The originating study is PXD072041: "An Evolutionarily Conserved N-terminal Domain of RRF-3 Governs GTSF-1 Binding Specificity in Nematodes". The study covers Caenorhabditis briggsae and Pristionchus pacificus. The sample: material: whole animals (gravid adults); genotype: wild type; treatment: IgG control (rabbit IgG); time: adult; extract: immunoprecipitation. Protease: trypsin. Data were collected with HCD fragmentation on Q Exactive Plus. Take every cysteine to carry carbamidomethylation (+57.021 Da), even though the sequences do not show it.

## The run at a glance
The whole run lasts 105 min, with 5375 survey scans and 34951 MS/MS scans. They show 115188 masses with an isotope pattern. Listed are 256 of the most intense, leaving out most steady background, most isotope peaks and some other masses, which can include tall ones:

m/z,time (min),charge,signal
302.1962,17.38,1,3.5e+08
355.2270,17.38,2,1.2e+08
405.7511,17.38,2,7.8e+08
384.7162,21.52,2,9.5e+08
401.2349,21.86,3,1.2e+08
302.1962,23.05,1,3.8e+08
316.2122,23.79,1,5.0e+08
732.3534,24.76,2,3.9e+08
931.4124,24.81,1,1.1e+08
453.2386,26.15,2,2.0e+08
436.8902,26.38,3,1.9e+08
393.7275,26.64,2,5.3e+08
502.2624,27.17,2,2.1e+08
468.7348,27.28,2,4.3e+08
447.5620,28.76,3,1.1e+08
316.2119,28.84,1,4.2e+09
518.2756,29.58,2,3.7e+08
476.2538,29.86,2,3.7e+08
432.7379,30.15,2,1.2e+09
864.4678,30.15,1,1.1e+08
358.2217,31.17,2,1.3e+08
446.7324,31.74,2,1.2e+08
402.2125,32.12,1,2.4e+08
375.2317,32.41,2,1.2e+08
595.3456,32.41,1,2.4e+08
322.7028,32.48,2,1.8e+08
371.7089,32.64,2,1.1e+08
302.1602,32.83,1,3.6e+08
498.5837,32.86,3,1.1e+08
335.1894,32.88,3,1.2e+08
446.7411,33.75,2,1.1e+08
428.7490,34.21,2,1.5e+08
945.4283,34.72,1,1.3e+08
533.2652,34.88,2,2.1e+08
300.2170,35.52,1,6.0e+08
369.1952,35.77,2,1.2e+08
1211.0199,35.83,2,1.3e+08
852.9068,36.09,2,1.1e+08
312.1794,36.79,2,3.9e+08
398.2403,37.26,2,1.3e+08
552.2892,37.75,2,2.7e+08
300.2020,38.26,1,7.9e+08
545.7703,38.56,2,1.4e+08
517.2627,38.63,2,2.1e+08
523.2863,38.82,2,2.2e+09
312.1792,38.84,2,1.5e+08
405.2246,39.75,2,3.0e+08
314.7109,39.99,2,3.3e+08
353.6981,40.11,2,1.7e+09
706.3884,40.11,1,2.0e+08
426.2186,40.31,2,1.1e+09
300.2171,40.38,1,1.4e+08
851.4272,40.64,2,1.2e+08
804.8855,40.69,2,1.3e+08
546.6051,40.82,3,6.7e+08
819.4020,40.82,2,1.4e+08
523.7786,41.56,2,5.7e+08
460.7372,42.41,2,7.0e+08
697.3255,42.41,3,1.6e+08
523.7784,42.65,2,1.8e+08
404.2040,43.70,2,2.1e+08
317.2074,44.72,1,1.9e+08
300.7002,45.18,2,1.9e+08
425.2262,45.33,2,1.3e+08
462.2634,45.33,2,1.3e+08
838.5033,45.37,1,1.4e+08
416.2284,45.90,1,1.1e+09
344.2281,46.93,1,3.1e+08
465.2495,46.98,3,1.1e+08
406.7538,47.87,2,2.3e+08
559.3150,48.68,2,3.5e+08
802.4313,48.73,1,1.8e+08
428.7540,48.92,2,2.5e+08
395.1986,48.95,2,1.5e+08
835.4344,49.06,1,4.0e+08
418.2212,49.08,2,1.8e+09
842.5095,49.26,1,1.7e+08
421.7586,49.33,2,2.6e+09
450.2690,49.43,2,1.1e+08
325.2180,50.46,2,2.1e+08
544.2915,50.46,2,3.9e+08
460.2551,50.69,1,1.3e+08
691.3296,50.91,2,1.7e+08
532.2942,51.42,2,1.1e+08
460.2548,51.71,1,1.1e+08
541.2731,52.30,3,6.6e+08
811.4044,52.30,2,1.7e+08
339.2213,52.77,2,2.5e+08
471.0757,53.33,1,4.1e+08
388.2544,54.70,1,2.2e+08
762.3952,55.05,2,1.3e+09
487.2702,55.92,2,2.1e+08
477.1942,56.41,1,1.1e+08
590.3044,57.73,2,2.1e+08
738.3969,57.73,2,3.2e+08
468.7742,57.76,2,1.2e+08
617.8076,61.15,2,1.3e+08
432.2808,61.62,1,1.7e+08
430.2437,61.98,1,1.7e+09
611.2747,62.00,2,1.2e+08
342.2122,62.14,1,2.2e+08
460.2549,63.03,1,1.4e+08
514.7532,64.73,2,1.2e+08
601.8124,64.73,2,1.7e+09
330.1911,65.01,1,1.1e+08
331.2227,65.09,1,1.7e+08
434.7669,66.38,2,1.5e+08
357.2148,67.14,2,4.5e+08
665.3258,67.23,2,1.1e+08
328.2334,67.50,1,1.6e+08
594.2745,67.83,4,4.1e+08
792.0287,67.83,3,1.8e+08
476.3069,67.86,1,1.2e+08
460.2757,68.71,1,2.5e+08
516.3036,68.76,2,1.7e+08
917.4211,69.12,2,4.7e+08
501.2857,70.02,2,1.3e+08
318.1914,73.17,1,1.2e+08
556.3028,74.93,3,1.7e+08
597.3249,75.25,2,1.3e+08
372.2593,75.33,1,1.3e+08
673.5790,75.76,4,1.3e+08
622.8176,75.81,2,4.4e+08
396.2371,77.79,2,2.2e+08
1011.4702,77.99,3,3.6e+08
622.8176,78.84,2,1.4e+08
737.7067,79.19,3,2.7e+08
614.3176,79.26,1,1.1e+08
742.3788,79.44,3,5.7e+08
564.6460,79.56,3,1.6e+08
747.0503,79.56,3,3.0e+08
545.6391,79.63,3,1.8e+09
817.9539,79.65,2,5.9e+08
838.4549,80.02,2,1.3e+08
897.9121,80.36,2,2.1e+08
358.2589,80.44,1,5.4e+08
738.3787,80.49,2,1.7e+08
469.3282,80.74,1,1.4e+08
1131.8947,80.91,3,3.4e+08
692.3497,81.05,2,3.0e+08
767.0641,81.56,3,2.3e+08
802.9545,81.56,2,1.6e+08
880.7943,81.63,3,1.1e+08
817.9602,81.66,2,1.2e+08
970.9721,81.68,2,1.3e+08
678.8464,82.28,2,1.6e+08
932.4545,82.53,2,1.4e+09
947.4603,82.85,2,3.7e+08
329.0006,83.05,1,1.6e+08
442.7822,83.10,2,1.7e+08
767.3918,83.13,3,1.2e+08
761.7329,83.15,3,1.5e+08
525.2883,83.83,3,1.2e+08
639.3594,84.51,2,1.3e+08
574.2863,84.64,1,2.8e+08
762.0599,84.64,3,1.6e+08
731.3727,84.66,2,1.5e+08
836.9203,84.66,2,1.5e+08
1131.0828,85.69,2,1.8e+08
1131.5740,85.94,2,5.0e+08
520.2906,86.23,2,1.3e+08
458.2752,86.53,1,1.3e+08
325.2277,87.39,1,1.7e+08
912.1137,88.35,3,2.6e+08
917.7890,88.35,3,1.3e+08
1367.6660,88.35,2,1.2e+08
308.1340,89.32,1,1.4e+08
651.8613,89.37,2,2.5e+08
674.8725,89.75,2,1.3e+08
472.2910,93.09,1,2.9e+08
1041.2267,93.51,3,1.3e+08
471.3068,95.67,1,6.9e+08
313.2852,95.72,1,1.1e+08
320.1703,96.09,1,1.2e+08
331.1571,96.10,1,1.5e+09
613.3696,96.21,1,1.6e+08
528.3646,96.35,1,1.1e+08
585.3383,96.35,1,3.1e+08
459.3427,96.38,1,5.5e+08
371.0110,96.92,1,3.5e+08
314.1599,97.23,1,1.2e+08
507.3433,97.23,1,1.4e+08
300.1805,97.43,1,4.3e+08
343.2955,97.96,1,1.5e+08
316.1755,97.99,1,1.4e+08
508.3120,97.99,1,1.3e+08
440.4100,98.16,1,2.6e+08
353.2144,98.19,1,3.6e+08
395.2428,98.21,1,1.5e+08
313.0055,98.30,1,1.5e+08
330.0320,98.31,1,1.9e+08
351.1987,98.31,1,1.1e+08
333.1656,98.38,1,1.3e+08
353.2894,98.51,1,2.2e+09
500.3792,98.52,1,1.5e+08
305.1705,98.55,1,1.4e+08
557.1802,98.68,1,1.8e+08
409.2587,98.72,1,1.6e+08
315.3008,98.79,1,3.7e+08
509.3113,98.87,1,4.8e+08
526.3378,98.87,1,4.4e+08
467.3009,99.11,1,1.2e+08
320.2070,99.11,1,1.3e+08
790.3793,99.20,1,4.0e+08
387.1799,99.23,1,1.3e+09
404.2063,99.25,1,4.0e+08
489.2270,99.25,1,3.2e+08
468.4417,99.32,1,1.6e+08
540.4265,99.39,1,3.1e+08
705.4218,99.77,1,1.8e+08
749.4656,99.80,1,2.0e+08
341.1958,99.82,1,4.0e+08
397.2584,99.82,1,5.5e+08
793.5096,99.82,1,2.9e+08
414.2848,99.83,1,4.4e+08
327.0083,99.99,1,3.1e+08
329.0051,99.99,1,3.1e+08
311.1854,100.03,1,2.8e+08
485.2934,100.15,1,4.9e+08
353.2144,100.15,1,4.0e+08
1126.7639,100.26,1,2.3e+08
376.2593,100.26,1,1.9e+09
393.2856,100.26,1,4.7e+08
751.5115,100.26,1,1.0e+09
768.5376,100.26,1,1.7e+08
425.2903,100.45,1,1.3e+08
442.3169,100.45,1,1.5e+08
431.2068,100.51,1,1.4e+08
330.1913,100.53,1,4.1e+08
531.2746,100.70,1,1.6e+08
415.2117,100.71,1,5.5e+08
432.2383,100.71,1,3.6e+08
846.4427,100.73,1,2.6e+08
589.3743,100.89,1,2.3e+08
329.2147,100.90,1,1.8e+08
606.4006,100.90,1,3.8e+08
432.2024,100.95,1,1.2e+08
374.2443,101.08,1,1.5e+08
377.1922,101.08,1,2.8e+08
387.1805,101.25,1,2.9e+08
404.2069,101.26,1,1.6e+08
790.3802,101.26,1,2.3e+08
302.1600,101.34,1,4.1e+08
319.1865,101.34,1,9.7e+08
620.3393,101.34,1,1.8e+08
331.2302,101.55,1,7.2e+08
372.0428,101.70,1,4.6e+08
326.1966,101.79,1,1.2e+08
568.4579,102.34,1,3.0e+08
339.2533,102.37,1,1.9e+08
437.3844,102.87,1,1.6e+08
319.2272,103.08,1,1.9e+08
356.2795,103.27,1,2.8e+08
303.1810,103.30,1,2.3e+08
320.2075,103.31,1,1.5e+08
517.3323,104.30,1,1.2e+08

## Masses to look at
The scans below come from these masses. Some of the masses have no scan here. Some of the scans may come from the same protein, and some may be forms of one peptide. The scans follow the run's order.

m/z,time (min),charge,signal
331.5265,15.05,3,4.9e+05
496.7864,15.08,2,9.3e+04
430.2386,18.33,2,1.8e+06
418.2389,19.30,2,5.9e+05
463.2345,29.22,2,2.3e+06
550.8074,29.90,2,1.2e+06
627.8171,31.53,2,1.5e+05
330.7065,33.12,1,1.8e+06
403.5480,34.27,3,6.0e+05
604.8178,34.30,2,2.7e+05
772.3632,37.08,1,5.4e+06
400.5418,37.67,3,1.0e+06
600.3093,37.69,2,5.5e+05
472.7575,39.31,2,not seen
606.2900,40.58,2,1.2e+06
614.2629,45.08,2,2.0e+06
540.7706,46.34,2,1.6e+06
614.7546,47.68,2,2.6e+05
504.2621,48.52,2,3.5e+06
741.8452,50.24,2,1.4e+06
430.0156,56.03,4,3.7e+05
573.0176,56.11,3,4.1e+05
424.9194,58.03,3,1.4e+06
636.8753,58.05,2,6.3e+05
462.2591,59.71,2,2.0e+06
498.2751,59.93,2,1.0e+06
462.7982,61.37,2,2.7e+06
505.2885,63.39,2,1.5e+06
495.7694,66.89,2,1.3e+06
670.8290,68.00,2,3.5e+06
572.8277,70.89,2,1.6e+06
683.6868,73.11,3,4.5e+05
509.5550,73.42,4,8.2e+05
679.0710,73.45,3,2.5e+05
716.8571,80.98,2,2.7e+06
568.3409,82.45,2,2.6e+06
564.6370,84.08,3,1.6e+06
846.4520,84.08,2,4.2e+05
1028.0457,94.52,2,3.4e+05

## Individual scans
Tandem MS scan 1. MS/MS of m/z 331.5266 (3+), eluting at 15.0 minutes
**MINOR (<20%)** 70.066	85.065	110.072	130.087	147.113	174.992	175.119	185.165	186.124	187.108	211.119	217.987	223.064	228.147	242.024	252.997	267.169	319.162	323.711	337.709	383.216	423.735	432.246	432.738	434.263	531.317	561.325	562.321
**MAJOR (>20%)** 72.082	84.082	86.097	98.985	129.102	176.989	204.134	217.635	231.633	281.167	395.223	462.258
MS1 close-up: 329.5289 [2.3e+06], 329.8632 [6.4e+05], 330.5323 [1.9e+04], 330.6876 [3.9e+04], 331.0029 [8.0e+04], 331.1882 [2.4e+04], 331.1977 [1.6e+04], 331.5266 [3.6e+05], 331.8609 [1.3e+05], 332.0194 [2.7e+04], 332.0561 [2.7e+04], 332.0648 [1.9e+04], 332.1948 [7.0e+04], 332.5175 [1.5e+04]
Fragment annotation:
y1 147.113
y2 204.134
y3 319.162
y4 432.246
y5 531.317
y7(2+) 383.216
b2 228.147
b4 462.258
b4(2+) 231.633
b5 561.325
b5(2+) 281.167
b6(2+) 337.709
b7(2+) 395.223
b8(2+) 423.735
y1-H2O 129.102
y1-NH3 130.087
y2-H2O 186.124
y2-NH3 187.108
b2-NH3 211.119
a4 434.263
immonium P 70.066
immonium V 72.082
immonium K-NH3 84.082
immonium L/I 86.097
immonium H 110.072
Candidate: ARPHVIDGK (almost certain)
Source protein: RNA helicase (WBGene00272641, A0A2A6CKB6, Pristionchus pacificus)

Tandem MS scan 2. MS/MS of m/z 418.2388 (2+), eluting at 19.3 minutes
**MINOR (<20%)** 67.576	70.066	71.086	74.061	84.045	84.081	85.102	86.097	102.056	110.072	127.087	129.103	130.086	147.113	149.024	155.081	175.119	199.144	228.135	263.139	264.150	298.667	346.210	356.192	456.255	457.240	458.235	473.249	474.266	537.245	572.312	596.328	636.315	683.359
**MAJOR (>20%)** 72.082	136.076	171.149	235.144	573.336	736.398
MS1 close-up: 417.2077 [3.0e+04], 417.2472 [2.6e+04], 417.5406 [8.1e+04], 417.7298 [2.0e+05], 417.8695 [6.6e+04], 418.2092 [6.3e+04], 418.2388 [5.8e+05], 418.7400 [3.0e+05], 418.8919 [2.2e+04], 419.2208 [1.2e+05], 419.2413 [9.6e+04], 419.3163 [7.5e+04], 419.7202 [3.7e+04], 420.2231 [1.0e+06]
Fragment annotation:
y1 147.113
y3 346.210
y4 474.266
y5 573.336
y6 736.398
b2 263.139
y1-H2O 129.103
y1-NH3 130.086
y4-H2O 456.255
y4-NH3 457.240
a2 235.144
VQ internal 228.135
VQQ internal 356.192
immonium V 72.082
immonium Q-NH3 84.045
immonium K-NH3 84.081
immonium Y 136.076
Candidate: VYVQQAK (almost certain)
Source protein: glucuronosyltransferase (WBGene00104261, A0A2A6CW86, Pristionchus pacificus)

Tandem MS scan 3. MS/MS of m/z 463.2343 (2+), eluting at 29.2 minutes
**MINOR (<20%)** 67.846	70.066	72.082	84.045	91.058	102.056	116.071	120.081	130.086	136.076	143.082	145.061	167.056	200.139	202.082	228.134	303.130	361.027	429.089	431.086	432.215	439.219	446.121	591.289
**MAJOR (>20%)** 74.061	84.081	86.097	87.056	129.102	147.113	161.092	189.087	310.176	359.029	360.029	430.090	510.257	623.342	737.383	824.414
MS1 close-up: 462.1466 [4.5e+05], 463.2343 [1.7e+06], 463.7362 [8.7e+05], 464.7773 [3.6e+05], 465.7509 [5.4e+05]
Fragment annotation:
y1 147.113
y2 310.176
y3 439.219
y4 510.257
y5 623.342
y6 737.383
y7 824.414
b2 189.087
b3 303.130
y1-H2O 129.102
y1-NH3 130.086
a1 74.061
a2 161.092
NI-CO internal 200.139
SN internal 202.082
NI internal 228.134
immonium E-H2O 84.045
immonium K-NH3 84.081
immonium L/I 86.097
immonium N 87.056
immonium E 102.056
immonium Y 136.076
Candidate: TSNIAEYK (almost certain)
Source protein: Succinate dehydrogenase [ubiquinone] flavoprotein subunit, mitochondrial (WBGene00118178, A0A2A6BEW7, Pristionchus pacificus)

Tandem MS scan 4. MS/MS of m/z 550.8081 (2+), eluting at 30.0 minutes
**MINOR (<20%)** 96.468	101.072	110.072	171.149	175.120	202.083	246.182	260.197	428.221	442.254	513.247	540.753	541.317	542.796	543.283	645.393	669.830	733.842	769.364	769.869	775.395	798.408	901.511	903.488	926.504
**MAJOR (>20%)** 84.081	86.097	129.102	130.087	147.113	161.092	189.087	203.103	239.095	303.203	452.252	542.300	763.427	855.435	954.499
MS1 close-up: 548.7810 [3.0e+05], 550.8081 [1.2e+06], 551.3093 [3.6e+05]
Fragment annotation:
y1 147.113
y2 246.182
y3 303.203
b4 428.221
b5 541.317
b7 798.408
b8 855.435
b9 954.499
y1-H2O 129.102
y1-NH3 130.087
y5-NH3 543.283
y9-H2O 926.504
prec-NH3(2+) 542.300
immonium K-NH3 84.081
immonium L/I 86.097
immonium Q 101.072
Candidate: RGDVLQEGVK (almost certain)
Source protein: Succinate dehydrogenase [ubiquinone] flavoprotein subunit, mitochondrial (WBGene00118178, A0A2A6BEW7, Pristionchus pacificus)

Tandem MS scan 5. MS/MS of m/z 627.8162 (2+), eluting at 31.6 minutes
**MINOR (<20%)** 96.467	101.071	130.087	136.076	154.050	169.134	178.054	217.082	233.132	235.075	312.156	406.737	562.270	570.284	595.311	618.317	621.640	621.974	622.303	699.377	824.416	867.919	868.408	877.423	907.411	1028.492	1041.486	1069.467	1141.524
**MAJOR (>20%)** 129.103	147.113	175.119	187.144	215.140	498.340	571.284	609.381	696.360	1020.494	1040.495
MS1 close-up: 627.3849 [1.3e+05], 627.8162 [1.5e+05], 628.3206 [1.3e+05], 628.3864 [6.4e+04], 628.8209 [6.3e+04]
Fragment annotation:
y1 147.113
y5 595.311
y6 696.360
y7 824.416
y9 1040.495
y10 1141.524
b2 215.140
y1-H2O 129.103
y1-NH3 130.087
y10-H2O(2+) 562.270
b3-H2O 312.156
a2 187.144
immonium Q 101.071
Candidate: LTDTQTSTM[+15.9949]IK (almost certain)
Source protein: Protein argonaute-1 (WBGene00089766, A0A2A6BFM5, Pristionchus pacificus)

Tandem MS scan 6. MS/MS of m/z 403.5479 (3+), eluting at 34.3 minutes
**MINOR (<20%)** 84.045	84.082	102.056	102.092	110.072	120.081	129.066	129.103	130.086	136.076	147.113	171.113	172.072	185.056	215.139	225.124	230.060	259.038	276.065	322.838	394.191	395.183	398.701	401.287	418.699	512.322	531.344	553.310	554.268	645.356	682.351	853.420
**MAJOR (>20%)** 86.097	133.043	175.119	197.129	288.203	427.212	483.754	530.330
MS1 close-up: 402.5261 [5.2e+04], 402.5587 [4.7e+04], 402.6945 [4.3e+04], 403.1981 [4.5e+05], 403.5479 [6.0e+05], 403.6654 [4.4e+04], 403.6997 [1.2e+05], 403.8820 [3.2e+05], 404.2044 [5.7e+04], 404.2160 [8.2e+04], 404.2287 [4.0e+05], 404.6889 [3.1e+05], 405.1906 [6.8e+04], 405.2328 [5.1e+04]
Fragment annotation:
y1 147.113
y4 553.310
y5 682.351
y6(2+) 398.701
y7 853.420
y7(2+) 427.212
y8(2+) 483.754
y8(3+) 322.838
y1-H2O 129.103
y1-NH3 130.086
y7-NH3(2+) 418.699
b2-H2O 225.124
a1 102.056
a2 215.139
LG internal 171.113
GN internal 172.072
immonium E-H2O 84.045
immonium K-NH3 84.082
immonium L/I 86.097
immonium Y 136.076
Candidate: EILGNESYRK (almost certain)
Source protein: glucuronosyltransferase (WBGene00104261, A0A2A6CW86, Pristionchus pacificus)

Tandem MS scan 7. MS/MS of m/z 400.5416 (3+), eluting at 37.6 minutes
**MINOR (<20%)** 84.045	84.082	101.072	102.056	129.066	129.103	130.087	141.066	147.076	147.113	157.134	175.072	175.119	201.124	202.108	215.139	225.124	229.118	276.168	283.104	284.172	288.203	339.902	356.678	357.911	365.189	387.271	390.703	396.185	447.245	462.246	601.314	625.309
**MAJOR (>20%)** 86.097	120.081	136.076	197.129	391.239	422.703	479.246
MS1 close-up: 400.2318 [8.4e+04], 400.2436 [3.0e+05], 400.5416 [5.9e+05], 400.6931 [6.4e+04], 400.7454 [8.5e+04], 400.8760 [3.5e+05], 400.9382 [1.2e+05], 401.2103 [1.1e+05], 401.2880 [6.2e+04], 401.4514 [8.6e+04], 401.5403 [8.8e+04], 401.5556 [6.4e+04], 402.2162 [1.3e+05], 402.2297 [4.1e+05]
Fragment annotation:
y1 147.113
y2 284.172
y5 601.314
y6(2+) 365.189
y7(2+) 422.703
y8(2+) 479.246
y1-H2O 129.103
y1-NH3 130.087
y6-NH3(2+) 356.678
y7-CH4SO(2+) 390.703
y8-CH4SO(2+) 447.245
b2-H2O 225.124
a1 102.056
a2 215.139
LD-CO internal 201.124
LD internal 229.118
immonium E-H2O 84.045
immonium K-NH3 84.082
immonium L/I 86.097
immonium Q 101.072
Candidate: ELLDQM[+15.9949]AVHK (almost certain)
Source protein: glucuronosyltransferase (WBGene00104261, A0A2A6CW86, Pristionchus pacificus)

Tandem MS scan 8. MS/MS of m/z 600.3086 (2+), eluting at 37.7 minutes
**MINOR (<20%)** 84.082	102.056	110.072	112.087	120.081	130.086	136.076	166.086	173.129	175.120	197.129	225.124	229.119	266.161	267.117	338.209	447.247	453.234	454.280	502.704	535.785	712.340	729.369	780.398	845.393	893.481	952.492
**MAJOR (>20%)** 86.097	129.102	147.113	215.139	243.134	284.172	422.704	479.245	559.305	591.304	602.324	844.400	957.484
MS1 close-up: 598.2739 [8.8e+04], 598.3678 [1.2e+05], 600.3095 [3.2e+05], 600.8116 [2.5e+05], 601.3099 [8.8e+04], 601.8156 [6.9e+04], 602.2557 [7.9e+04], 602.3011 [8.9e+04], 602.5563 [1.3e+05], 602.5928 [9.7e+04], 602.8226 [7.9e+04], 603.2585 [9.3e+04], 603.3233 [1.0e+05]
Same neutral mass as scan 7, in a different charge state and at about the same time. Recurring here: scan 7's y1, y2, y7(2+) and y8(2+).
Fragment annotation:
y1 147.113
y2 284.172
y4 454.280
y6 729.369
y7 844.400
y7(2+) 422.704
y8 957.484
y8(2+) 479.245
y9(2+) 535.785
b2 243.134
y1-H2O 129.102
y1-NH3 130.086
y2-H2O 266.161
y6-NH3 712.340
y7-CH4SO 780.398
y8-CH4SO 893.481
y8-CH4SO(2+) 447.247
b2-H2O 225.124
b3-H2O 338.209
b4-H2O 453.234
a1 102.056
a2 215.139
prec-H2O(2+) 591.304
LD internal 229.119
immonium K-NH3 84.082
immonium L/I 86.097
immonium H 110.072
Candidate: ELLDQM[+15.9949]AVHK (almost certain)
Source protein: glucuronosyltransferase (WBGene00104261, A0A2A6CW86, Pristionchus pacificus)

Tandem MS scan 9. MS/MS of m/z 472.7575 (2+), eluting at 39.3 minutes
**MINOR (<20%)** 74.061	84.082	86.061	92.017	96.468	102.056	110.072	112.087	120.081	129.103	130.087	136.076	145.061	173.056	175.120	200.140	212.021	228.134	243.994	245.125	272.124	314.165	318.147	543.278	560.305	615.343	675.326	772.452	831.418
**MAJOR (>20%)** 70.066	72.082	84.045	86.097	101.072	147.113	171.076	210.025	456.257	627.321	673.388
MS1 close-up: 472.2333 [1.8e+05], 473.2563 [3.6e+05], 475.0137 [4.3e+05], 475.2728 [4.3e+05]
Fragment annotation:
y1 147.113
y5 560.305
y6 673.388
y7 772.452
b2 173.056
b3 272.124
y1-H2O 129.103
y1-NH3 130.087
y5-NH3 543.278
a2 145.061
immonium V 72.082
immonium E-H2O 84.045
immonium K-NH3 84.082
immonium L/I 86.097
immonium Q 101.072
immonium E 102.056
Candidate: GDVLQEGVK (almost certain)
Source protein: Succinate dehydrogenase [ubiquinone] flavoprotein subunit, mitochondrial (WBGene00118178, A0A2A6BEW7, Pristionchus pacificus)

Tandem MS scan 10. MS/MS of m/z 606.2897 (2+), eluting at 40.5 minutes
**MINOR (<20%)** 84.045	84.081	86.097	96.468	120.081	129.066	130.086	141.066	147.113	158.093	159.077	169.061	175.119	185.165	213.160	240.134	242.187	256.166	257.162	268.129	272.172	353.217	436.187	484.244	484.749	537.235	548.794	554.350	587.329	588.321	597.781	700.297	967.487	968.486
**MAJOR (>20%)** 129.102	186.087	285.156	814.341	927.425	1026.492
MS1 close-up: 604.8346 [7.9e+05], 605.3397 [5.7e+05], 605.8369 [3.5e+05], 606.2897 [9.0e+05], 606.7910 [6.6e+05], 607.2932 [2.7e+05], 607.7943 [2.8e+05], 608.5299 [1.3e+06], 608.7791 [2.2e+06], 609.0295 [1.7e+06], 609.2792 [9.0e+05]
Fragment annotation:
y1 147.113
y3 436.187
y4 537.235
y5 700.297
y6 814.341
y7 927.425
y8 1026.492
b2 186.087
b3 285.156
y1-H2O 129.102
y1-NH3 130.086
b2-NH3 169.061
b3-NH3 268.129
a2 158.093
a3 257.162
prec-NH3(2+) 597.781
VI-CO internal 185.165
VI internal 213.160
immonium E-H2O 84.045
immonium K-NH3 84.081
immonium L/I 86.097
Candidate: GQVINYTCEK (almost certain)
Source protein: Succinate dehydrogenase [ubiquinone] flavoprotein subunit, mitochondrial (WBGene00118178, A0A2A6BEW7, Pristionchus pacificus)

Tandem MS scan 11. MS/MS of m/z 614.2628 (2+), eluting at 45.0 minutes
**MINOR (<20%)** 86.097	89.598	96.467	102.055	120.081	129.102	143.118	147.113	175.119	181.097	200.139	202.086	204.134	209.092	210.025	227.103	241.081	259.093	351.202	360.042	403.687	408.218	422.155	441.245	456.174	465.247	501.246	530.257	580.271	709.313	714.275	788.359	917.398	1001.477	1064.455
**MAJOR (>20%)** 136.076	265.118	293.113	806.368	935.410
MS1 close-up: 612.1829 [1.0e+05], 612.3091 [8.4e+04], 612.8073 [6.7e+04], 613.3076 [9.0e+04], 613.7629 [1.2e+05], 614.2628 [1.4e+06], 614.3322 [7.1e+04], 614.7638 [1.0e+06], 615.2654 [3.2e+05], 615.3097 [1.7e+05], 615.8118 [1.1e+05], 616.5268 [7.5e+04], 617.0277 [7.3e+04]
Fragment annotation:
y1 147.113
y2 204.134
y3 351.202
y4 465.247
y5 580.271
y6 709.313
y7 806.368
y7(2+) 403.687
y8 935.410
y9 1064.455
b2 293.113
b3 422.155
y1-H2O 129.102
y7-H2O 788.359
y8-H2O 917.398
a2 265.118
EP-H2O internal 209.092
EP internal 227.103
EE-H2O internal 241.081
EE internal 259.093
PEDN internal 456.174
immonium E 102.055
immonium F 120.081
immonium Y 136.076
Candidate: YEEPEDNFGK (almost certain)
Source protein: glucuronosyltransferase (WBGene00104261, A0A2A6CW86, Pristionchus pacificus)

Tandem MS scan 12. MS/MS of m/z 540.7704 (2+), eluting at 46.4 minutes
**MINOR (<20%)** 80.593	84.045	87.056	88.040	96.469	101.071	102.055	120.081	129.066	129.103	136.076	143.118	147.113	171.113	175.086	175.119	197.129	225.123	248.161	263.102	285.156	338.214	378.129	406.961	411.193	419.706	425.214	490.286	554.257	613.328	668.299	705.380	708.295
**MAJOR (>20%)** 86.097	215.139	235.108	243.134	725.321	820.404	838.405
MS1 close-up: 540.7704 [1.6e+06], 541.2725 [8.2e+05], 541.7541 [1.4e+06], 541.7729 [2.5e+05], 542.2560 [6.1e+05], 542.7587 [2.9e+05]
Relative to scan 6, this peptide measures about 128.10 Da lighter. Moved by the same mass, divided by the ion's charge: that scan's y4 to 425.214 (y3 here), y5 to 554.257 (y4 here), y7 to 725.321 (y6 here), y8(2+) to 419.706 (y7(2+) here).
Fragment annotation:
y1 175.119
y3 425.214
y4 554.257
y5 668.299
y6 725.321
y7 838.405
y7(2+) 419.706
b2 243.134
y6-NH3 708.295
y7-NH3(2+) 411.193
b2-H2O 225.123
a1 102.055
a2 215.139
LG-CO internal 143.118
LG internal 171.113
LGN internal 285.156
immonium E-H2O 84.045
immonium L/I 86.097
immonium N 87.056
immonium Y 136.076
Candidate: EILGNESYR (almost certain)
Source protein: glucuronosyltransferase (WBGene00104261, A0A2A6CW86, Pristionchus pacificus)
Apparently also in the isolation window: DFDSQEITK/2 at m/z 541.75, with y1 147.113, y2 248.161, b2 263.102, b3 378.129, y4 490.286, y6 705.380, y7 820.404

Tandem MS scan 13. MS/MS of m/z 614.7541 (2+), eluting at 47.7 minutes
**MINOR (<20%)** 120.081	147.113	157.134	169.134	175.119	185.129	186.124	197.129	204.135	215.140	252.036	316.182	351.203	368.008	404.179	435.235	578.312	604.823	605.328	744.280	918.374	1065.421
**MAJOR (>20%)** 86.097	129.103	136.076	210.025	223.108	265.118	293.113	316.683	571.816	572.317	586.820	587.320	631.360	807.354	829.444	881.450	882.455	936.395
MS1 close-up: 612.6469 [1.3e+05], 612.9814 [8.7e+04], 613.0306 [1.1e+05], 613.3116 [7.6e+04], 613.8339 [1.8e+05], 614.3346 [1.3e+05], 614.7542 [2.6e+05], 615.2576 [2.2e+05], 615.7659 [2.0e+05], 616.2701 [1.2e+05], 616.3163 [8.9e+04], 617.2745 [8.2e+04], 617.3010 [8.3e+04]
Fragment annotation:
y1 147.113
y2 204.135
y3 351.203
y7 807.354
y7(2+) 404.179
y8 936.395
b2 293.113
y1-H2O 129.103
y2-H2O 186.124
a2 265.118
immonium F 120.081
immonium Y 136.076
Candidate: YEEPEDDFGK (almost certain)
Source protein: glucuronosyltransferase (WBGene00104261, A0A2A6CW86, Pristionchus pacificus)

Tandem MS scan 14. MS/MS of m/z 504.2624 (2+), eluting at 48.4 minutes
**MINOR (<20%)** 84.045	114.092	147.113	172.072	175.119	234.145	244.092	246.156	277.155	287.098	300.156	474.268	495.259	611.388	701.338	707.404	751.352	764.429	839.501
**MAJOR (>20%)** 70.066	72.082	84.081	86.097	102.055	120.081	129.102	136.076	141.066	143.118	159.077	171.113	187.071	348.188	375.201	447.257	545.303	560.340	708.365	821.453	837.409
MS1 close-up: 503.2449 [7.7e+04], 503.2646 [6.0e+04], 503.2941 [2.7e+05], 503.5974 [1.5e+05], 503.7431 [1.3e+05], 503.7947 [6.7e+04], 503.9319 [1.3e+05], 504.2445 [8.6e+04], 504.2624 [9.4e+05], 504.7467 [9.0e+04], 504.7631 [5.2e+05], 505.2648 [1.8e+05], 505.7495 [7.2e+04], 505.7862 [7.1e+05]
Fragment annotation:
y1 147.113
y2 234.145
y3 348.188
y4 447.257
y5 560.340
y6 707.404
y7 764.429
y8 821.453
b2 187.071
b3 244.092
y1-H2O 129.102
a2 159.077
prec-H2O(2+) 495.259
GGFL internal 375.201
FLVN internal 474.268
immonium V 72.082
immonium E-H2O 84.045
immonium K-NH3 84.081
immonium L/I 86.097
immonium E 102.055
immonium F 120.081
Candidate: GEGGFLVNSK (almost certain)
Source protein: Succinate dehydrogenase [ubiquinone] flavoprotein subunit, mitochondrial (WBGene00118178, A0A2A6BEW7, Pristionchus pacificus)

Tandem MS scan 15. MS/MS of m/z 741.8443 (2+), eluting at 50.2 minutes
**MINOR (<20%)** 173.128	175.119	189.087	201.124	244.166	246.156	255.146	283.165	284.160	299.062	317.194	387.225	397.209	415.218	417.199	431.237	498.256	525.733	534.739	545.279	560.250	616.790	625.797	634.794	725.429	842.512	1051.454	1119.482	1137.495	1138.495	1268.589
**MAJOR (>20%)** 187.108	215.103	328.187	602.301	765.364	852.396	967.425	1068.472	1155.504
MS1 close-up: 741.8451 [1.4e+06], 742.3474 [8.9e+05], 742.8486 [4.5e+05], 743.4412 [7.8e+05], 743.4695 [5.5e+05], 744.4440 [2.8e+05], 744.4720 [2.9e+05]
Fragment annotation:
y1 175.119
y2 246.156
y3 317.194
y4 431.237
y5 545.279
y6 602.301
y7 765.364
y8 852.396
y9 967.425
y10 1068.472
y10(2+) 534.739
y11 1155.504
y12 1268.589
y12(2+) 634.794
b2 215.103
b3 328.187
b4 415.218
y10-NH3 1051.454
y10-H2O(2+) 525.733
y11-H2O 1137.495
y12-H2O(2+) 625.797
b4-H2O 397.209
b5-H2O 498.256
a2 187.108
a4 387.225
LS-CO internal 173.128
ST internal 189.087
LS internal 201.124
LSTD internal 417.199
y11-H2O 13C 1138.495
Candidate: DVLSTDSYGNNAAR (almost certain)
Source protein: glucuronosyltransferase (WBGene00104261, A0A2A6CW86, Pristionchus pacificus)

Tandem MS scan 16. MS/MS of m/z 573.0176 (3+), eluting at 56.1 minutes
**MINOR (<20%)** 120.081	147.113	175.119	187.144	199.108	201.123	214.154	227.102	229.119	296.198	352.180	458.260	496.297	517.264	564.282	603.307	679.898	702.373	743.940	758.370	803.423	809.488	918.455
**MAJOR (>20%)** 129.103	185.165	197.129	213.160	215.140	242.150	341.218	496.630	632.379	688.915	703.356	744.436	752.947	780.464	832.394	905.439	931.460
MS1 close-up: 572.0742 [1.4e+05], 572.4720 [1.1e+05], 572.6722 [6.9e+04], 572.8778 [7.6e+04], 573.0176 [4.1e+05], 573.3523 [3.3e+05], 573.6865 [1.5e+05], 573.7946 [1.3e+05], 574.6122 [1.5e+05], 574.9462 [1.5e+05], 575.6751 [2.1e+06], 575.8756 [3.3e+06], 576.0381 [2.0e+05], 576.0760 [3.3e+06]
Fragment annotation:
y1 147.113
y4 458.260
y7 780.464
y13(2+) 632.379
y14(2+) 688.915
y15(2+) 752.947
b2 213.160
b3 341.218
b9 809.488
y1-H2O 129.103
y15-H2O(2+) 743.940
y15-NH3(2+) 744.436
a2 185.165
PV internal 197.129
IQ-CO internal 214.154
IQ internal 242.150
Candidate: VIQIGGIGAKPPKPVDK (highly likely)
Source protein: glucuronosyltransferase (WBGene00104261, A0A2A6CW86, Pristionchus pacificus)

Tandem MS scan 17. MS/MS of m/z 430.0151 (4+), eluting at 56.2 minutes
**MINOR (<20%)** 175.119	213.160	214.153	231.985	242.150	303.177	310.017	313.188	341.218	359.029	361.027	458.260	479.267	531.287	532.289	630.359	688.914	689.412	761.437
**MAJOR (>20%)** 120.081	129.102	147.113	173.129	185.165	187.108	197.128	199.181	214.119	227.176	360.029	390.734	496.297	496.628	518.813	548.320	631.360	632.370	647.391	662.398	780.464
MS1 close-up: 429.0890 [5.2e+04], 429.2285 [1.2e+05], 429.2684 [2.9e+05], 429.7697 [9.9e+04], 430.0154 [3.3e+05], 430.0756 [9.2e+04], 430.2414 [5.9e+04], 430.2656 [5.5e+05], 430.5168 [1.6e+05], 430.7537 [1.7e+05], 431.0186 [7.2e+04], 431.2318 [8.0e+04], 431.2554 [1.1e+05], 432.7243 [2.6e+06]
The same neutral mass as scan 16, at another charge and at about the same time. Shared peaks include scan 16's b2, b3, y1, y4, y7, y13(2+) and y14(2+).
Fragment annotation:
y1 147.113
y4 458.260
y7 780.464
y7(2+) 390.734
y10(2+) 518.813
y13(2+) 632.370
y14(2+) 688.914
b2 213.160
b3 341.218
y1-H2O 129.102
a2 185.165
IGA internal 242.150
y14(2+) 13C 689.412
Candidate: VIQIGGIGAKPPKPVDK (highly likely)
Source protein: glucuronosyltransferase (WBGene00104261, A0A2A6CW86, Pristionchus pacificus)

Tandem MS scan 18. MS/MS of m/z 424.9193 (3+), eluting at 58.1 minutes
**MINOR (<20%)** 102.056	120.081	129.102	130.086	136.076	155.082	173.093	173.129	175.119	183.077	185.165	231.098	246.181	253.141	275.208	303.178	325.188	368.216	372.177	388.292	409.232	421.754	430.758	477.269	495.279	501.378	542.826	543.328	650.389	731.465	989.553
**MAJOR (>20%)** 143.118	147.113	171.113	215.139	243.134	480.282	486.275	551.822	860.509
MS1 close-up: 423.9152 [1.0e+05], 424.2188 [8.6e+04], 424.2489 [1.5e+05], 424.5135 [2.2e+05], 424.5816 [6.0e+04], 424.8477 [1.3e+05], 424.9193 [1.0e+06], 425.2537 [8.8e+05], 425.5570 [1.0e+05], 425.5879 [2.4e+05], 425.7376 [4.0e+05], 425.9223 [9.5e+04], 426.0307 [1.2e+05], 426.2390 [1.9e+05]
Fragment annotation:
y1 147.113
y2 275.208
y3 388.292
y4 501.378
y6 731.465
y7 860.509
y7(2+) 430.758
y8 989.553
y8(2+) 495.279
y9(2+) 551.822
y9(3+) 368.216
b2 171.113
y1-H2O 129.102
y1-NH3 130.086
y7-H2O(2+) 421.754
y8-H2O(2+) 486.275
a2 143.118
LE-CO internal 215.139
ET internal 231.098
LE internal 243.134
LEE internal 372.177
immonium E 102.056
Candidate: AVLEETEILKK (almost certain)
Source protein: glucuronosyltransferase (WBGene00104261, A0A2A6CW86, Pristionchus pacificus)

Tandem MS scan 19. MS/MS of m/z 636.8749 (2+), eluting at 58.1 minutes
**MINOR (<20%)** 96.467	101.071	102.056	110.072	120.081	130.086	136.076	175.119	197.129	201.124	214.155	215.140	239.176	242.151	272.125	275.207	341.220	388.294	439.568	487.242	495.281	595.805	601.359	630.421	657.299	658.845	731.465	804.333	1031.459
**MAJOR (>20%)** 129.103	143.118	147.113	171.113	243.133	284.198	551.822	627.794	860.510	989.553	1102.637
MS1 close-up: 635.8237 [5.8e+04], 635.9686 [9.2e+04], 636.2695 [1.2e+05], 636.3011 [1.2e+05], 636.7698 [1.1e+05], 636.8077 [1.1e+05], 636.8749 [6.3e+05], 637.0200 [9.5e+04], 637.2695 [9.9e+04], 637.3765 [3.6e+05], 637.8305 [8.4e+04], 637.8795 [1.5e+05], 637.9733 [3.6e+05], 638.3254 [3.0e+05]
The same neutral mass as scan 18, in a different charge state and at about the same time. Recurring here: scan 18's y1, y2, y3, y6, y7, y8, y8(2+) and y9(2+).
Fragment annotation:
y1 147.113
y2 275.207
y3 388.294
y5 630.421
y6 731.465
y7 860.510
y8 989.553
y8(2+) 495.281
y9 1102.637
y9(2+) 551.822
y10(2+) 601.359
b2 171.113
b3 284.198
y1-H2O 129.103
y1-NH3 130.086
a2 143.118
LE-CO internal 215.140
LE internal 243.133
immonium E 102.056
Candidate: AVLEETEILKK (almost certain)
Source protein: glucuronosyltransferase (WBGene00104261, A0A2A6CW86, Pristionchus pacificus)

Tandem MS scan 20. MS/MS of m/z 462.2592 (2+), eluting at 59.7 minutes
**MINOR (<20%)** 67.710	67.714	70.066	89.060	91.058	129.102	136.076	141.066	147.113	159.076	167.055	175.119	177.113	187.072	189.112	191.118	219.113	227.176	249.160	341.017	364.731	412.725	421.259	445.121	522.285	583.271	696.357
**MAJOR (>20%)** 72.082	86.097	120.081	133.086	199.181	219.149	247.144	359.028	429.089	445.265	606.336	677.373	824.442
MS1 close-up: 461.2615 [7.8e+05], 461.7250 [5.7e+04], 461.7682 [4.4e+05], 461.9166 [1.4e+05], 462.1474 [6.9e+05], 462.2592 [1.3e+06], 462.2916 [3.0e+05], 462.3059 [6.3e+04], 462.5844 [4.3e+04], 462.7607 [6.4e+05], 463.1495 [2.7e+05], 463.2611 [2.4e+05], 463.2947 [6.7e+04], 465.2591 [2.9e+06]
Fragment annotation:
y1 175.119
y3 421.259
y5 606.336
y6 677.373
y7 824.442
y7(2+) 412.725
b2 247.144
a2 219.149
FA-CO internal 191.118
FA internal 219.113
immonium V 72.082
immonium F 120.081
Candidate: VFAGQFVR (more likely than not)
Source protein: glucuronosyltransferase (WBGene00104261, A0A2A6CW86, Pristionchus pacificus), if the peptide is right

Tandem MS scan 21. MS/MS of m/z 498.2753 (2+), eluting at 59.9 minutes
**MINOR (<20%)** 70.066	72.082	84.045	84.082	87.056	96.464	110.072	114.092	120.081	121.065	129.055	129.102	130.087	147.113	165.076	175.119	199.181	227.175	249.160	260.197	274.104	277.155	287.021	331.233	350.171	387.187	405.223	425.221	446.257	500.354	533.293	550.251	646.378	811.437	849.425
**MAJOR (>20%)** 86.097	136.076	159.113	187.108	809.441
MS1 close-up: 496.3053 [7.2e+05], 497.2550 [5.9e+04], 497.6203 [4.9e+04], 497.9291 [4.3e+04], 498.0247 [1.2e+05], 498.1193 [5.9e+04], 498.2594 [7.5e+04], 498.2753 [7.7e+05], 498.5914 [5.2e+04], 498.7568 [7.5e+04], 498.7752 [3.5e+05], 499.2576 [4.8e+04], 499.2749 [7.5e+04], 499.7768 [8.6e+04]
Fragment annotation:
y1 147.113
y2 260.197
y3 331.233
y4 446.257
y5 533.293
y6 646.378
y7 809.441
y7(2+) 405.223
b2 187.108
b3 350.171
y1-H2O 129.102
y1-NH3 130.087
a2 159.113
YL-CO internal 249.160
SDA internal 274.104
YL internal 277.155
LSDA internal 387.187
immonium V 72.082
immonium K-NH3 84.082
immonium L/I 86.097
immonium Y 136.076
Candidate: SVYLSDAIK (almost certain)
Source protein: glucuronosyltransferase (WBGene00104261, A0A2A6CW86, Pristionchus pacificus)

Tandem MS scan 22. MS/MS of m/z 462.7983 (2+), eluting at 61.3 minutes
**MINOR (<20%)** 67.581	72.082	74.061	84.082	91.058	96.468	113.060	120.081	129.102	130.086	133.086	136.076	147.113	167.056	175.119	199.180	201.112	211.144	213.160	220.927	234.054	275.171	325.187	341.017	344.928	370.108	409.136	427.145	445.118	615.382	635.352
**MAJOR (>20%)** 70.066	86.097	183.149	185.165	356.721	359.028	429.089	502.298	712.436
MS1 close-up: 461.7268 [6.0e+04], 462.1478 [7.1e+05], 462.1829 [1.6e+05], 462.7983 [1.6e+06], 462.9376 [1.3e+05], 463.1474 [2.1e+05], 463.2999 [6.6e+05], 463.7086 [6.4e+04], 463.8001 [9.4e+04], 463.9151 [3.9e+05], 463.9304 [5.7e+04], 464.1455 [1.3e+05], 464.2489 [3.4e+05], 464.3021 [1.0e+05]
Fragment annotation:
y1 147.113
y3 275.171
y6 502.298
y7 615.382
y8 712.436
y8(2+) 356.721
b2 213.160
y1-H2O 129.102
y1-NH3 130.086
a2 185.165
IP-CO internal 183.149
IP internal 211.144
PIGG internal 325.187
immonium P 70.066
immonium V 72.082
immonium K-NH3 84.082
immonium L/I 86.097
Candidate: VIPIGGLGAK (about even) / VIPIGGIGAK (about even)
These differ only by I and L, which have the same mass.
Source protein: glucuronosyltransferase (WBGene00104261, A0A2A6CW86, Pristionchus pacificus), if the peptide is right

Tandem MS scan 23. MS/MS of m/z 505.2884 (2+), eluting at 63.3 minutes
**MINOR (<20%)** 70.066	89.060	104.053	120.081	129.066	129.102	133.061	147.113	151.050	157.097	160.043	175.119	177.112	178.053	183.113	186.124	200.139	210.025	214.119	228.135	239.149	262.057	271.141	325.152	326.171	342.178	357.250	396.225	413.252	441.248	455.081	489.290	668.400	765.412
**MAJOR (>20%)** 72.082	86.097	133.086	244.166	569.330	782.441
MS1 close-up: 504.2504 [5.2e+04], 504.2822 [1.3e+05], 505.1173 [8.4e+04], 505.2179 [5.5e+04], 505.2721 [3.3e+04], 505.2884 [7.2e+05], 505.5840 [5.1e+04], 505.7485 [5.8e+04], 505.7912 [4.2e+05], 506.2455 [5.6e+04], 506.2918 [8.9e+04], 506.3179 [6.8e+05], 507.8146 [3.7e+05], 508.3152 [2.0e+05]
Fragment annotation:
y1 147.113
y2 244.166
y3 357.250
y5 569.330
y6 668.400
y7 782.441
b2 129.066
b3 228.135
b4 342.178
b5 441.248
y1-H2O 129.102
y7-NH3 765.412
b4-NH3 325.152
a3 200.139
a5 413.252
GV internal 157.097
VN-CO internal 186.124
VN internal 214.119
GVN internal 271.141
PDL internal 326.171
immonium P 70.066
immonium V 72.082
immonium L/I 86.097
Candidate: AGVNVPDLPK (almost certain)
Source protein: Succinate dehydrogenase [ubiquinone] flavoprotein subunit, mitochondrial (WBGene00118178, A0A2A6BEW7, Pristionchus pacificus)

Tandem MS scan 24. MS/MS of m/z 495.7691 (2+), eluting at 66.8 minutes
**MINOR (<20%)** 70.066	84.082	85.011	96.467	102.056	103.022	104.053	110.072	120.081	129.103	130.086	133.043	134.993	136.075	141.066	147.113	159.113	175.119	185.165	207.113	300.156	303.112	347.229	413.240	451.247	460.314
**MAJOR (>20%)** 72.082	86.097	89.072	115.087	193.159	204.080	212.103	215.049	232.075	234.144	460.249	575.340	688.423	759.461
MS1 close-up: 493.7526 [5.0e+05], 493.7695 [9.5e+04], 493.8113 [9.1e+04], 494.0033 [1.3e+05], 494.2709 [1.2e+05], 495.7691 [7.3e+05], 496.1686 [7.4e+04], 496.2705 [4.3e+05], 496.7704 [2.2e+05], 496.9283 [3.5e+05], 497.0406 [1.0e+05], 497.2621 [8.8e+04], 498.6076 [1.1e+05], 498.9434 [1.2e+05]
Fragment annotation:
y1 147.113
y2 234.144
y3 347.229
y4 460.314
y5 575.340
y6 688.423
y7 759.461
y8(2+) 460.249
b2 232.075
b3 303.112
y1-H2O 129.103
y1-NH3 130.086
y8-H2O(2+) 451.247
a2 204.080
AID internal 300.156
AIDI internal 413.240
immonium K-NH3 84.082
immonium L/I 86.097
immonium C(cam) 133.043
Candidate: ACAIDILSK (almost certain)
Source protein: Succinate dehydrogenase [ubiquinone] flavoprotein subunit, mitochondrial (WBGene00118178, A0A2A6BEW7, Pristionchus pacificus)

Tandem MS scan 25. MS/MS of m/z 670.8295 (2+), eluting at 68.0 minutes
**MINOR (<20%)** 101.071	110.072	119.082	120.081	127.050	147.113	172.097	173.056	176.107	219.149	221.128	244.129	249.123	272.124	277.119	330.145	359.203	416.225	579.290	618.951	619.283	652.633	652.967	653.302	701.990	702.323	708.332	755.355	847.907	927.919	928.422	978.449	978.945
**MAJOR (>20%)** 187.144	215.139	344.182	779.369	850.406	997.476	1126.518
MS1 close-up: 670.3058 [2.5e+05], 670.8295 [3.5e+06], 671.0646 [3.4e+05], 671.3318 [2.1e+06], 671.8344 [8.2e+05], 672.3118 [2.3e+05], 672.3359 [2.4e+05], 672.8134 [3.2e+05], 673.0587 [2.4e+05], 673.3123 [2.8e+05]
Fragment annotation:
y3 359.203
y4 416.225
y5 579.290
y6 708.332
y7 779.369
y8 850.406
y9 997.476
y10 1126.518
b2 215.139
b3 344.182
a2 187.144
EF-CO internal 249.123
AAE internal 272.124
EF internal 277.119
immonium F 120.081
Candidate: TIEFAAEYGPSR (almost certain)
Source protein: glucuronosyltransferase (WBGene00104261, A0A2A6CW86, Pristionchus pacificus)

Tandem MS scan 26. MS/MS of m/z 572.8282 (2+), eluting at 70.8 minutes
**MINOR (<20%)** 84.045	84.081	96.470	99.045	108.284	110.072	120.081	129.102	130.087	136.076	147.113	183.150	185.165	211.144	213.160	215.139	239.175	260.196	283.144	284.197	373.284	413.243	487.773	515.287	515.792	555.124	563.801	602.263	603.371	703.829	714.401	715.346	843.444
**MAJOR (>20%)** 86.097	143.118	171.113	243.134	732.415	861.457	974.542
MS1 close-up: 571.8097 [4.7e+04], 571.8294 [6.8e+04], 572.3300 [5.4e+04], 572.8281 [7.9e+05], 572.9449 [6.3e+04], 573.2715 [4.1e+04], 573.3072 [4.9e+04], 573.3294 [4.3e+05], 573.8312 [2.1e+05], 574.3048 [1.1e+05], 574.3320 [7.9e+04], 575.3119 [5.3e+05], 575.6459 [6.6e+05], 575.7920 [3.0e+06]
Compared with scan 19, this peptide measures about 128.09 Da lighter. The peaks in common include scan 19's b2, b3 and y1. Moved by the same mass: that scan's y3 to 260.196 (y2 here), y6 to 603.371 (y5 here), y7 to 732.415 (y6 here), y8 to 861.457 (y7 here), y9 to 974.542 (y8 here).
Fragment annotation:
y1 147.113
y2 260.196
y3 373.284
y5 603.371
y6 732.415
y7 861.457
y8 974.542
y8(2+) 487.773
b2 171.113
b3 284.197
b4 413.243
y1-H2O 129.102
y1-NH3 130.087
y6-H2O 714.401
y7-H2O 843.444
a2 143.118
VL-CO internal 185.165
VL internal 213.160
LE-CO internal 215.139
LE internal 243.134
immonium E-H2O 84.045
immonium K-NH3 84.081
immonium L/I 86.097
Candidate: AVLEETEILK (almost certain)
Source protein: glucuronosyltransferase (WBGene00104261, A0A2A6CW86, Pristionchus pacificus)

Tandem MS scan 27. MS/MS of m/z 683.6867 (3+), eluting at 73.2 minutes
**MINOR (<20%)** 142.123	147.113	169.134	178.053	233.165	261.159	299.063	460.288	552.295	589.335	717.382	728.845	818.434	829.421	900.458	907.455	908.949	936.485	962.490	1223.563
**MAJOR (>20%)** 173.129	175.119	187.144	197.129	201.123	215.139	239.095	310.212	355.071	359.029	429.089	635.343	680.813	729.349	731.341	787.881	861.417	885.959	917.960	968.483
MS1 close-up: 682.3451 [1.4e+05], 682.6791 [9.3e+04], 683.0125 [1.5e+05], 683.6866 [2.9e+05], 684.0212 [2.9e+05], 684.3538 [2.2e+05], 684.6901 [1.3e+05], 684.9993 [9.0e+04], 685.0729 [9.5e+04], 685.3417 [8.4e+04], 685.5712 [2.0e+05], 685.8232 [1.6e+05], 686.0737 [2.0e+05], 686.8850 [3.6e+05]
Fragment annotation:
y1 175.119
y4 460.288
y5 589.335
y6 717.382
y7 818.434
y9 962.490
y12 1223.563
y13(2+) 680.813
y14(2+) 731.341
y15(2+) 787.881
y16(2+) 861.417
y17(2+) 917.960
y18(2+) 968.483
b2 215.139
y16-CH4SO(2+) 829.421
y17-CH4SO(2+) 885.959
y17-H2O(2+) 908.949
y18-CH4SO(2+) 936.485
b2-H2O 197.129
b3-H2O 310.212
a2 187.144
LF-CO internal 233.165
LF internal 261.159
Candidate: ITLFITHGGM[+15.9949]GSTQETALR (almost certain)
Source protein: glucuronosyltransferase (WBGene00104261, A0A2A6CW86, Pristionchus pacificus)

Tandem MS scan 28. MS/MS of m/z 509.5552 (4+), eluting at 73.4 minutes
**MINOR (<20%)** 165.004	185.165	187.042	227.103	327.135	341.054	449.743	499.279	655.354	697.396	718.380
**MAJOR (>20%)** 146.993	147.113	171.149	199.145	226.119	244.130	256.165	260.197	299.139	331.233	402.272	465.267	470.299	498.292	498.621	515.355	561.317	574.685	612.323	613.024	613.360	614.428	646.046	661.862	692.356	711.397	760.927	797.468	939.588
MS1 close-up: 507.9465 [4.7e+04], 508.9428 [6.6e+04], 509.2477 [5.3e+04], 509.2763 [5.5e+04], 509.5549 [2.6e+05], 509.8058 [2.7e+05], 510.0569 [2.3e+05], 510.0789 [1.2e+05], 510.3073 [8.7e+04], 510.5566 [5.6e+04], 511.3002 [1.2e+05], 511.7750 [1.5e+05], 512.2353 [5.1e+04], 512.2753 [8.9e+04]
Fragment annotation:
y1 147.113
y2 260.197
y3 331.233
y4 402.272
y5 515.355
y6 614.428
y9 939.588
y9(2+) 470.299
y14(2+) 797.468
y15(3+) 574.685
y16(3+) 613.024
y17(3+) 646.046
b2 199.145
b6 718.380
b11(2+) 661.862
b12(2+) 711.397
b13(2+) 760.927
a2 171.149
PE internal 227.103
DK internal 244.130
IAA internal 256.165
y16(3+) 13C 613.360
Candidate: VVDKFELHKPEVVIAAIK (almost certain)
Source protein: glucuronosyltransferase (WBGene00104261, A0A2A6CW86, Pristionchus pacificus)

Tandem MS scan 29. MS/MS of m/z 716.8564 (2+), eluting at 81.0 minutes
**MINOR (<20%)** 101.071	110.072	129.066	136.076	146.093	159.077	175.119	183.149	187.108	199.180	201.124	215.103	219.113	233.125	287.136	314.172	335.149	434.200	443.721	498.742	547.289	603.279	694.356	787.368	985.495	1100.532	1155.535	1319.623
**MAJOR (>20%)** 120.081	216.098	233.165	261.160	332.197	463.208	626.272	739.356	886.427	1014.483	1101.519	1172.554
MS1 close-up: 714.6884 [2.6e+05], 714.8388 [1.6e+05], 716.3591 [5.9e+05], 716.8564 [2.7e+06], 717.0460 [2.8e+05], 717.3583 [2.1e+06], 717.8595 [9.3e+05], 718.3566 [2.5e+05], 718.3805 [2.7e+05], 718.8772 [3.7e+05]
Fragment annotation:
y1 175.119
y2 335.149
y3 463.208
y4 626.272
y5 739.356
y6 886.427
y6(2+) 443.721
y7 1014.483
y8 1101.519
y9 1172.554
y10 1319.623
b2 261.160
b3 332.197
b5 547.289
b6 694.356
y9-NH3 1155.535
a2 233.165
AS internal 159.077
SQ internal 216.098
FA internal 219.113
ASQ internal 287.136
FASQ internal 434.200
immonium Q 101.071
immonium F 120.081
immonium Y 136.076
Candidate: IFASQFLYQCR (almost certain)
Source protein: glucuronosyltransferase (WBGene00104261, A0A2A6CW86, Pristionchus pacificus)

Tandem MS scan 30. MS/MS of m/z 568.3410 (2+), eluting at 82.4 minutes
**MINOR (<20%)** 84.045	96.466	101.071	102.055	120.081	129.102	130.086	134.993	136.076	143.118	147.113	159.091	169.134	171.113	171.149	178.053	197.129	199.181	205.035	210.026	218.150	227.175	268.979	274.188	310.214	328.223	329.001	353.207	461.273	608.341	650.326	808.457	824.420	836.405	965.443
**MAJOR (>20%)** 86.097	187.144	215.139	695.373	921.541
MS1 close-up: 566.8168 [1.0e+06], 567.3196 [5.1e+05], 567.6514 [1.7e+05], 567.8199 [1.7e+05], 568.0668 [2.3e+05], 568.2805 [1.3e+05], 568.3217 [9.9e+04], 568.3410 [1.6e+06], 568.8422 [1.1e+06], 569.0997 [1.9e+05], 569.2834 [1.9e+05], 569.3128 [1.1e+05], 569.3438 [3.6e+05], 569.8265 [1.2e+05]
Fragment annotation:
y1 147.113
y2 218.150
y5 461.273
y6 608.341
y7 695.373
y8 808.457
y9 921.541
b2 215.139
b3 328.223
y1-H2O 129.102
y1-NH3 130.086
b2-H2O 197.129
b3-H2O 310.214
a2 187.144
VA-CO internal 143.118
VA internal 171.113
IL-CO internal 199.181
IL internal 227.175
immonium L/I 86.097
immonium F 120.081
Candidate: TILLSFGSVAK (highly likely)
Source protein: glucuronosyltransferase (WBGene00104261, A0A2A6CW86, Pristionchus pacificus)

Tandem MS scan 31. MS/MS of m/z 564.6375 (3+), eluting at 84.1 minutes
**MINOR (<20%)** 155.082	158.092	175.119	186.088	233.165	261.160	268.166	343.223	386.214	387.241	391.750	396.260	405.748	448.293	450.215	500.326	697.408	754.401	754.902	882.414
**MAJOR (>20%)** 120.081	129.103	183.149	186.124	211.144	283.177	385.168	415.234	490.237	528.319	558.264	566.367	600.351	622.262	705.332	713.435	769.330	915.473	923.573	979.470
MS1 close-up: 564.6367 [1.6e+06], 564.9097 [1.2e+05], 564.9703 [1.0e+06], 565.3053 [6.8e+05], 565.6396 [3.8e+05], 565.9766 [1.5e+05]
Fragment annotation:
y1 175.119
y3 450.215
y5 622.262
y6 769.330
y6(2+) 385.168
y7 882.414
y8 979.470
y8(2+) 490.237
b2 186.124
b3 283.177
b6 600.351
b7 713.435
b8(2+) 405.748
b9 923.573
y1-NH3 158.092
y3-CH4SO 386.214
y5-CH4SO 558.264
y6-CH4SO 705.332
y8-CH4SO 915.473
PG internal 155.082
IP-CO internal 183.149
IP internal 211.144
IF-CO internal 233.165
IF internal 261.160
PGI internal 268.166
KPGI internal 396.260
PGIF internal 415.234
PGIFI internal 528.319
immonium F 120.081
Candidate: GKPGIFIPIFGDQM[+15.9949]R (almost certain)
Source protein: glucuronosyltransferase (WBGene00104261, A0A2A6CW86, Pristionchus pacificus)

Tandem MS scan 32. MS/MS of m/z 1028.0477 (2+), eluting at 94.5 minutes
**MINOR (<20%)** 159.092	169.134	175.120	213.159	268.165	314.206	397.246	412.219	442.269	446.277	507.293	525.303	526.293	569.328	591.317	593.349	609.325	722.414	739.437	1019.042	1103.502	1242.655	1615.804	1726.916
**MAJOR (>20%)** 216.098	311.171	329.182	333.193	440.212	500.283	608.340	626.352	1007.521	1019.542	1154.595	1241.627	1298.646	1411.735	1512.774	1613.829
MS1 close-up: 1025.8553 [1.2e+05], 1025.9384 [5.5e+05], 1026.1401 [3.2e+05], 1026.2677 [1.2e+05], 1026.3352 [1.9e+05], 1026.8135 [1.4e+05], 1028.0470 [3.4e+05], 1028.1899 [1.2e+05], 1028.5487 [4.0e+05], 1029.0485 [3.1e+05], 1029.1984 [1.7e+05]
Fragment annotation:
y2 333.193
y3 446.277
y4 593.349
y8 1007.521
y9 1154.595
y10 1241.627
y11 1298.646
y12 1411.735
y13 1512.774
y14 1613.829
y15 1726.916
b2 216.098
b3 329.182
b4 442.269
b3-H2O 311.171
b5-H2O 525.303
b5-NH3 526.293
b6-H2O 626.352
b7-H2O 739.437
b12-H2O 1242.655
prec-H2O(2+) 1019.042
prec-NH3(2+) 1019.542
SIL internal 314.206
immonium W 159.092
Candidate: QSILTTIGSFPDTTFIWK (almost certain)
Source protein: glucuronosyltransferase (WBGene00104261, A0A2A6CW86, Pristionchus pacificus)

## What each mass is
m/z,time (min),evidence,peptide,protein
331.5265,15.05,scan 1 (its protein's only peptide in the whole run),ARPHVIDGK,RNA helicase (A0A2A6CKB6) (rests on one peptide)
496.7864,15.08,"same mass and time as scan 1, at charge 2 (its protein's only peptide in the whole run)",ARPHVIDGK,RNA helicase (A0A2A6CKB6) (rests on one peptide)
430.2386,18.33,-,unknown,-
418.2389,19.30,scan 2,VYVQQAK,glucuronosyltransferase (A0A2A6CW86)
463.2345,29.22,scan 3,TSNIAEYK,"Succinate dehydrogenase [ubiquinone] flavoprotein subunit, mitochondrial (A0A2A6BEW7)"
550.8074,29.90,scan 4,RGDVLQEGVK,"Succinate dehydrogenase [ubiquinone] flavoprotein subunit, mitochondrial (A0A2A6BEW7)"
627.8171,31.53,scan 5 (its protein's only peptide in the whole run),LTDTQTSTM[+15.9949]IK,Protein argonaute-1 (A0A2A6BFM5) (rests on one peptide)
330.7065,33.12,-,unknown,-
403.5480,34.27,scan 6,EILGNESYRK,glucuronosyltransferase (A0A2A6CW86)
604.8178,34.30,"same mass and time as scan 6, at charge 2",EILGNESYRK,glucuronosyltransferase (A0A2A6CW86)
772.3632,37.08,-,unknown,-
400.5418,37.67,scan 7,ELLDQM[+15.9949]AVHK,glucuronosyltransferase (A0A2A6CW86)
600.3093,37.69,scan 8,ELLDQM[+15.9949]AVHK,glucuronosyltransferase (A0A2A6CW86)
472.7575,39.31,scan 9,GDVLQEGVK,"Succinate dehydrogenase [ubiquinone] flavoprotein subunit, mitochondrial (A0A2A6BEW7)"
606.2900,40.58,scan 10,GQVINYTCEK,"Succinate dehydrogenase [ubiquinone] flavoprotein subunit, mitochondrial (A0A2A6BEW7)"
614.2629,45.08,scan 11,YEEPEDNFGK,glucuronosyltransferase (A0A2A6CW86)
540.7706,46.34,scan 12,EILGNESYR,glucuronosyltransferase (A0A2A6CW86)
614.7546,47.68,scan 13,YEEPEDDFGK,glucuronosyltransferase (A0A2A6CW86)
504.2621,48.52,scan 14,GEGGFLVNSK,"Succinate dehydrogenase [ubiquinone] flavoprotein subunit, mitochondrial (A0A2A6BEW7)"
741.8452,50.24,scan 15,DVLSTDSYGNNAAR,glucuronosyltransferase (A0A2A6CW86)
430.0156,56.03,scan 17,VIQIGGIGAKPPKPVDK,glucuronosyltransferase (A0A2A6CW86)
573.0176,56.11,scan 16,VIQIGGIGAKPPKPVDK,glucuronosyltransferase (A0A2A6CW86)
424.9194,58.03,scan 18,AVLEETEILKK,glucuronosyltransferase (A0A2A6CW86)
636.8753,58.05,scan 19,AVLEETEILKK,glucuronosyltransferase (A0A2A6CW86)
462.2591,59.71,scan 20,VFAGQFVR (uncertain),"glucuronosyltransferase (A0A2A6CW86), if the peptide is right"
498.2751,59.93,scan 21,SVYLSDAIK,glucuronosyltransferase (A0A2A6CW86)
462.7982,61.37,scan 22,VIPIGGLGAK (only a guess),"glucuronosyltransferase (A0A2A6CW86), if the peptide is right"
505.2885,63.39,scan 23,AGVNVPDLPK,"Succinate dehydrogenase [ubiquinone] flavoprotein subunit, mitochondrial (A0A2A6BEW7)"
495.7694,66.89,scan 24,ACAIDILSK,"Succinate dehydrogenase [ubiquinone] flavoprotein subunit, mitochondrial (A0A2A6BEW7)"
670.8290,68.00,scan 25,TIEFAAEYGPSR,glucuronosyltransferase (A0A2A6CW86)
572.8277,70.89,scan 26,AVLEETEILK,glucuronosyltransferase (A0A2A6CW86)
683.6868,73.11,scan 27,ITLFITHGGM[+15.9949]GSTQETALR,glucuronosyltransferase (A0A2A6CW86)
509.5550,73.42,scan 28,VVDKFELHKPEVVIAAIK,glucuronosyltransferase (A0A2A6CW86)
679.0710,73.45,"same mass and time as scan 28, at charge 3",VVDKFELHKPEVVIAAIK,glucuronosyltransferase (A0A2A6CW86)
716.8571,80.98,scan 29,IFASQFLYQCR,glucuronosyltransferase (A0A2A6CW86)
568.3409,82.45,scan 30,TILLSFGSVAK,glucuronosyltransferase (A0A2A6CW86)
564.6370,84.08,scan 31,GKPGIFIPIFGDQM[+15.9949]R,glucuronosyltransferase (A0A2A6CW86)
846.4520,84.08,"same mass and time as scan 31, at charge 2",GKPGIFIPIFGDQM[+15.9949]R,glucuronosyltransferase (A0A2A6CW86)
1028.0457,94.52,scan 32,QSILTTIGSFPDTTFIWK,glucuronosyltransferase (A0A2A6CW86)

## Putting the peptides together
- Scans 2, 6, 7, 8, 11, 12, 13, 15, 16, 17, 18, 19, 21, 25, 26, 27, 28, 29, 30, 31 and 32: 18 peptides of glucuronosyltransferase (WBGene00104261, A0A2A6CW86, Pristionchus pacificus). These scans cover residues 322-369, 395-413, 457-484, 507-518, 668-674, 678-687, 707-728, 863-879, 929-938, 984-998 and 1034-1047 of its 1649 residues. Scans 20 and 22 may belong here too.
- Scans 3, 4, 9, 10, 14, 23 and 24: 7 peptides of Succinate dehydrogenase [ubiquinone] flavoprotein subunit, mitochondrial (WBGene00118178, A0A2A6BEW7, Pristionchus pacificus). These scans cover residues 582-589, 846-855, 952-961, 1000-1008, 1011-1020 and 1062-1071 of its 2317 residues.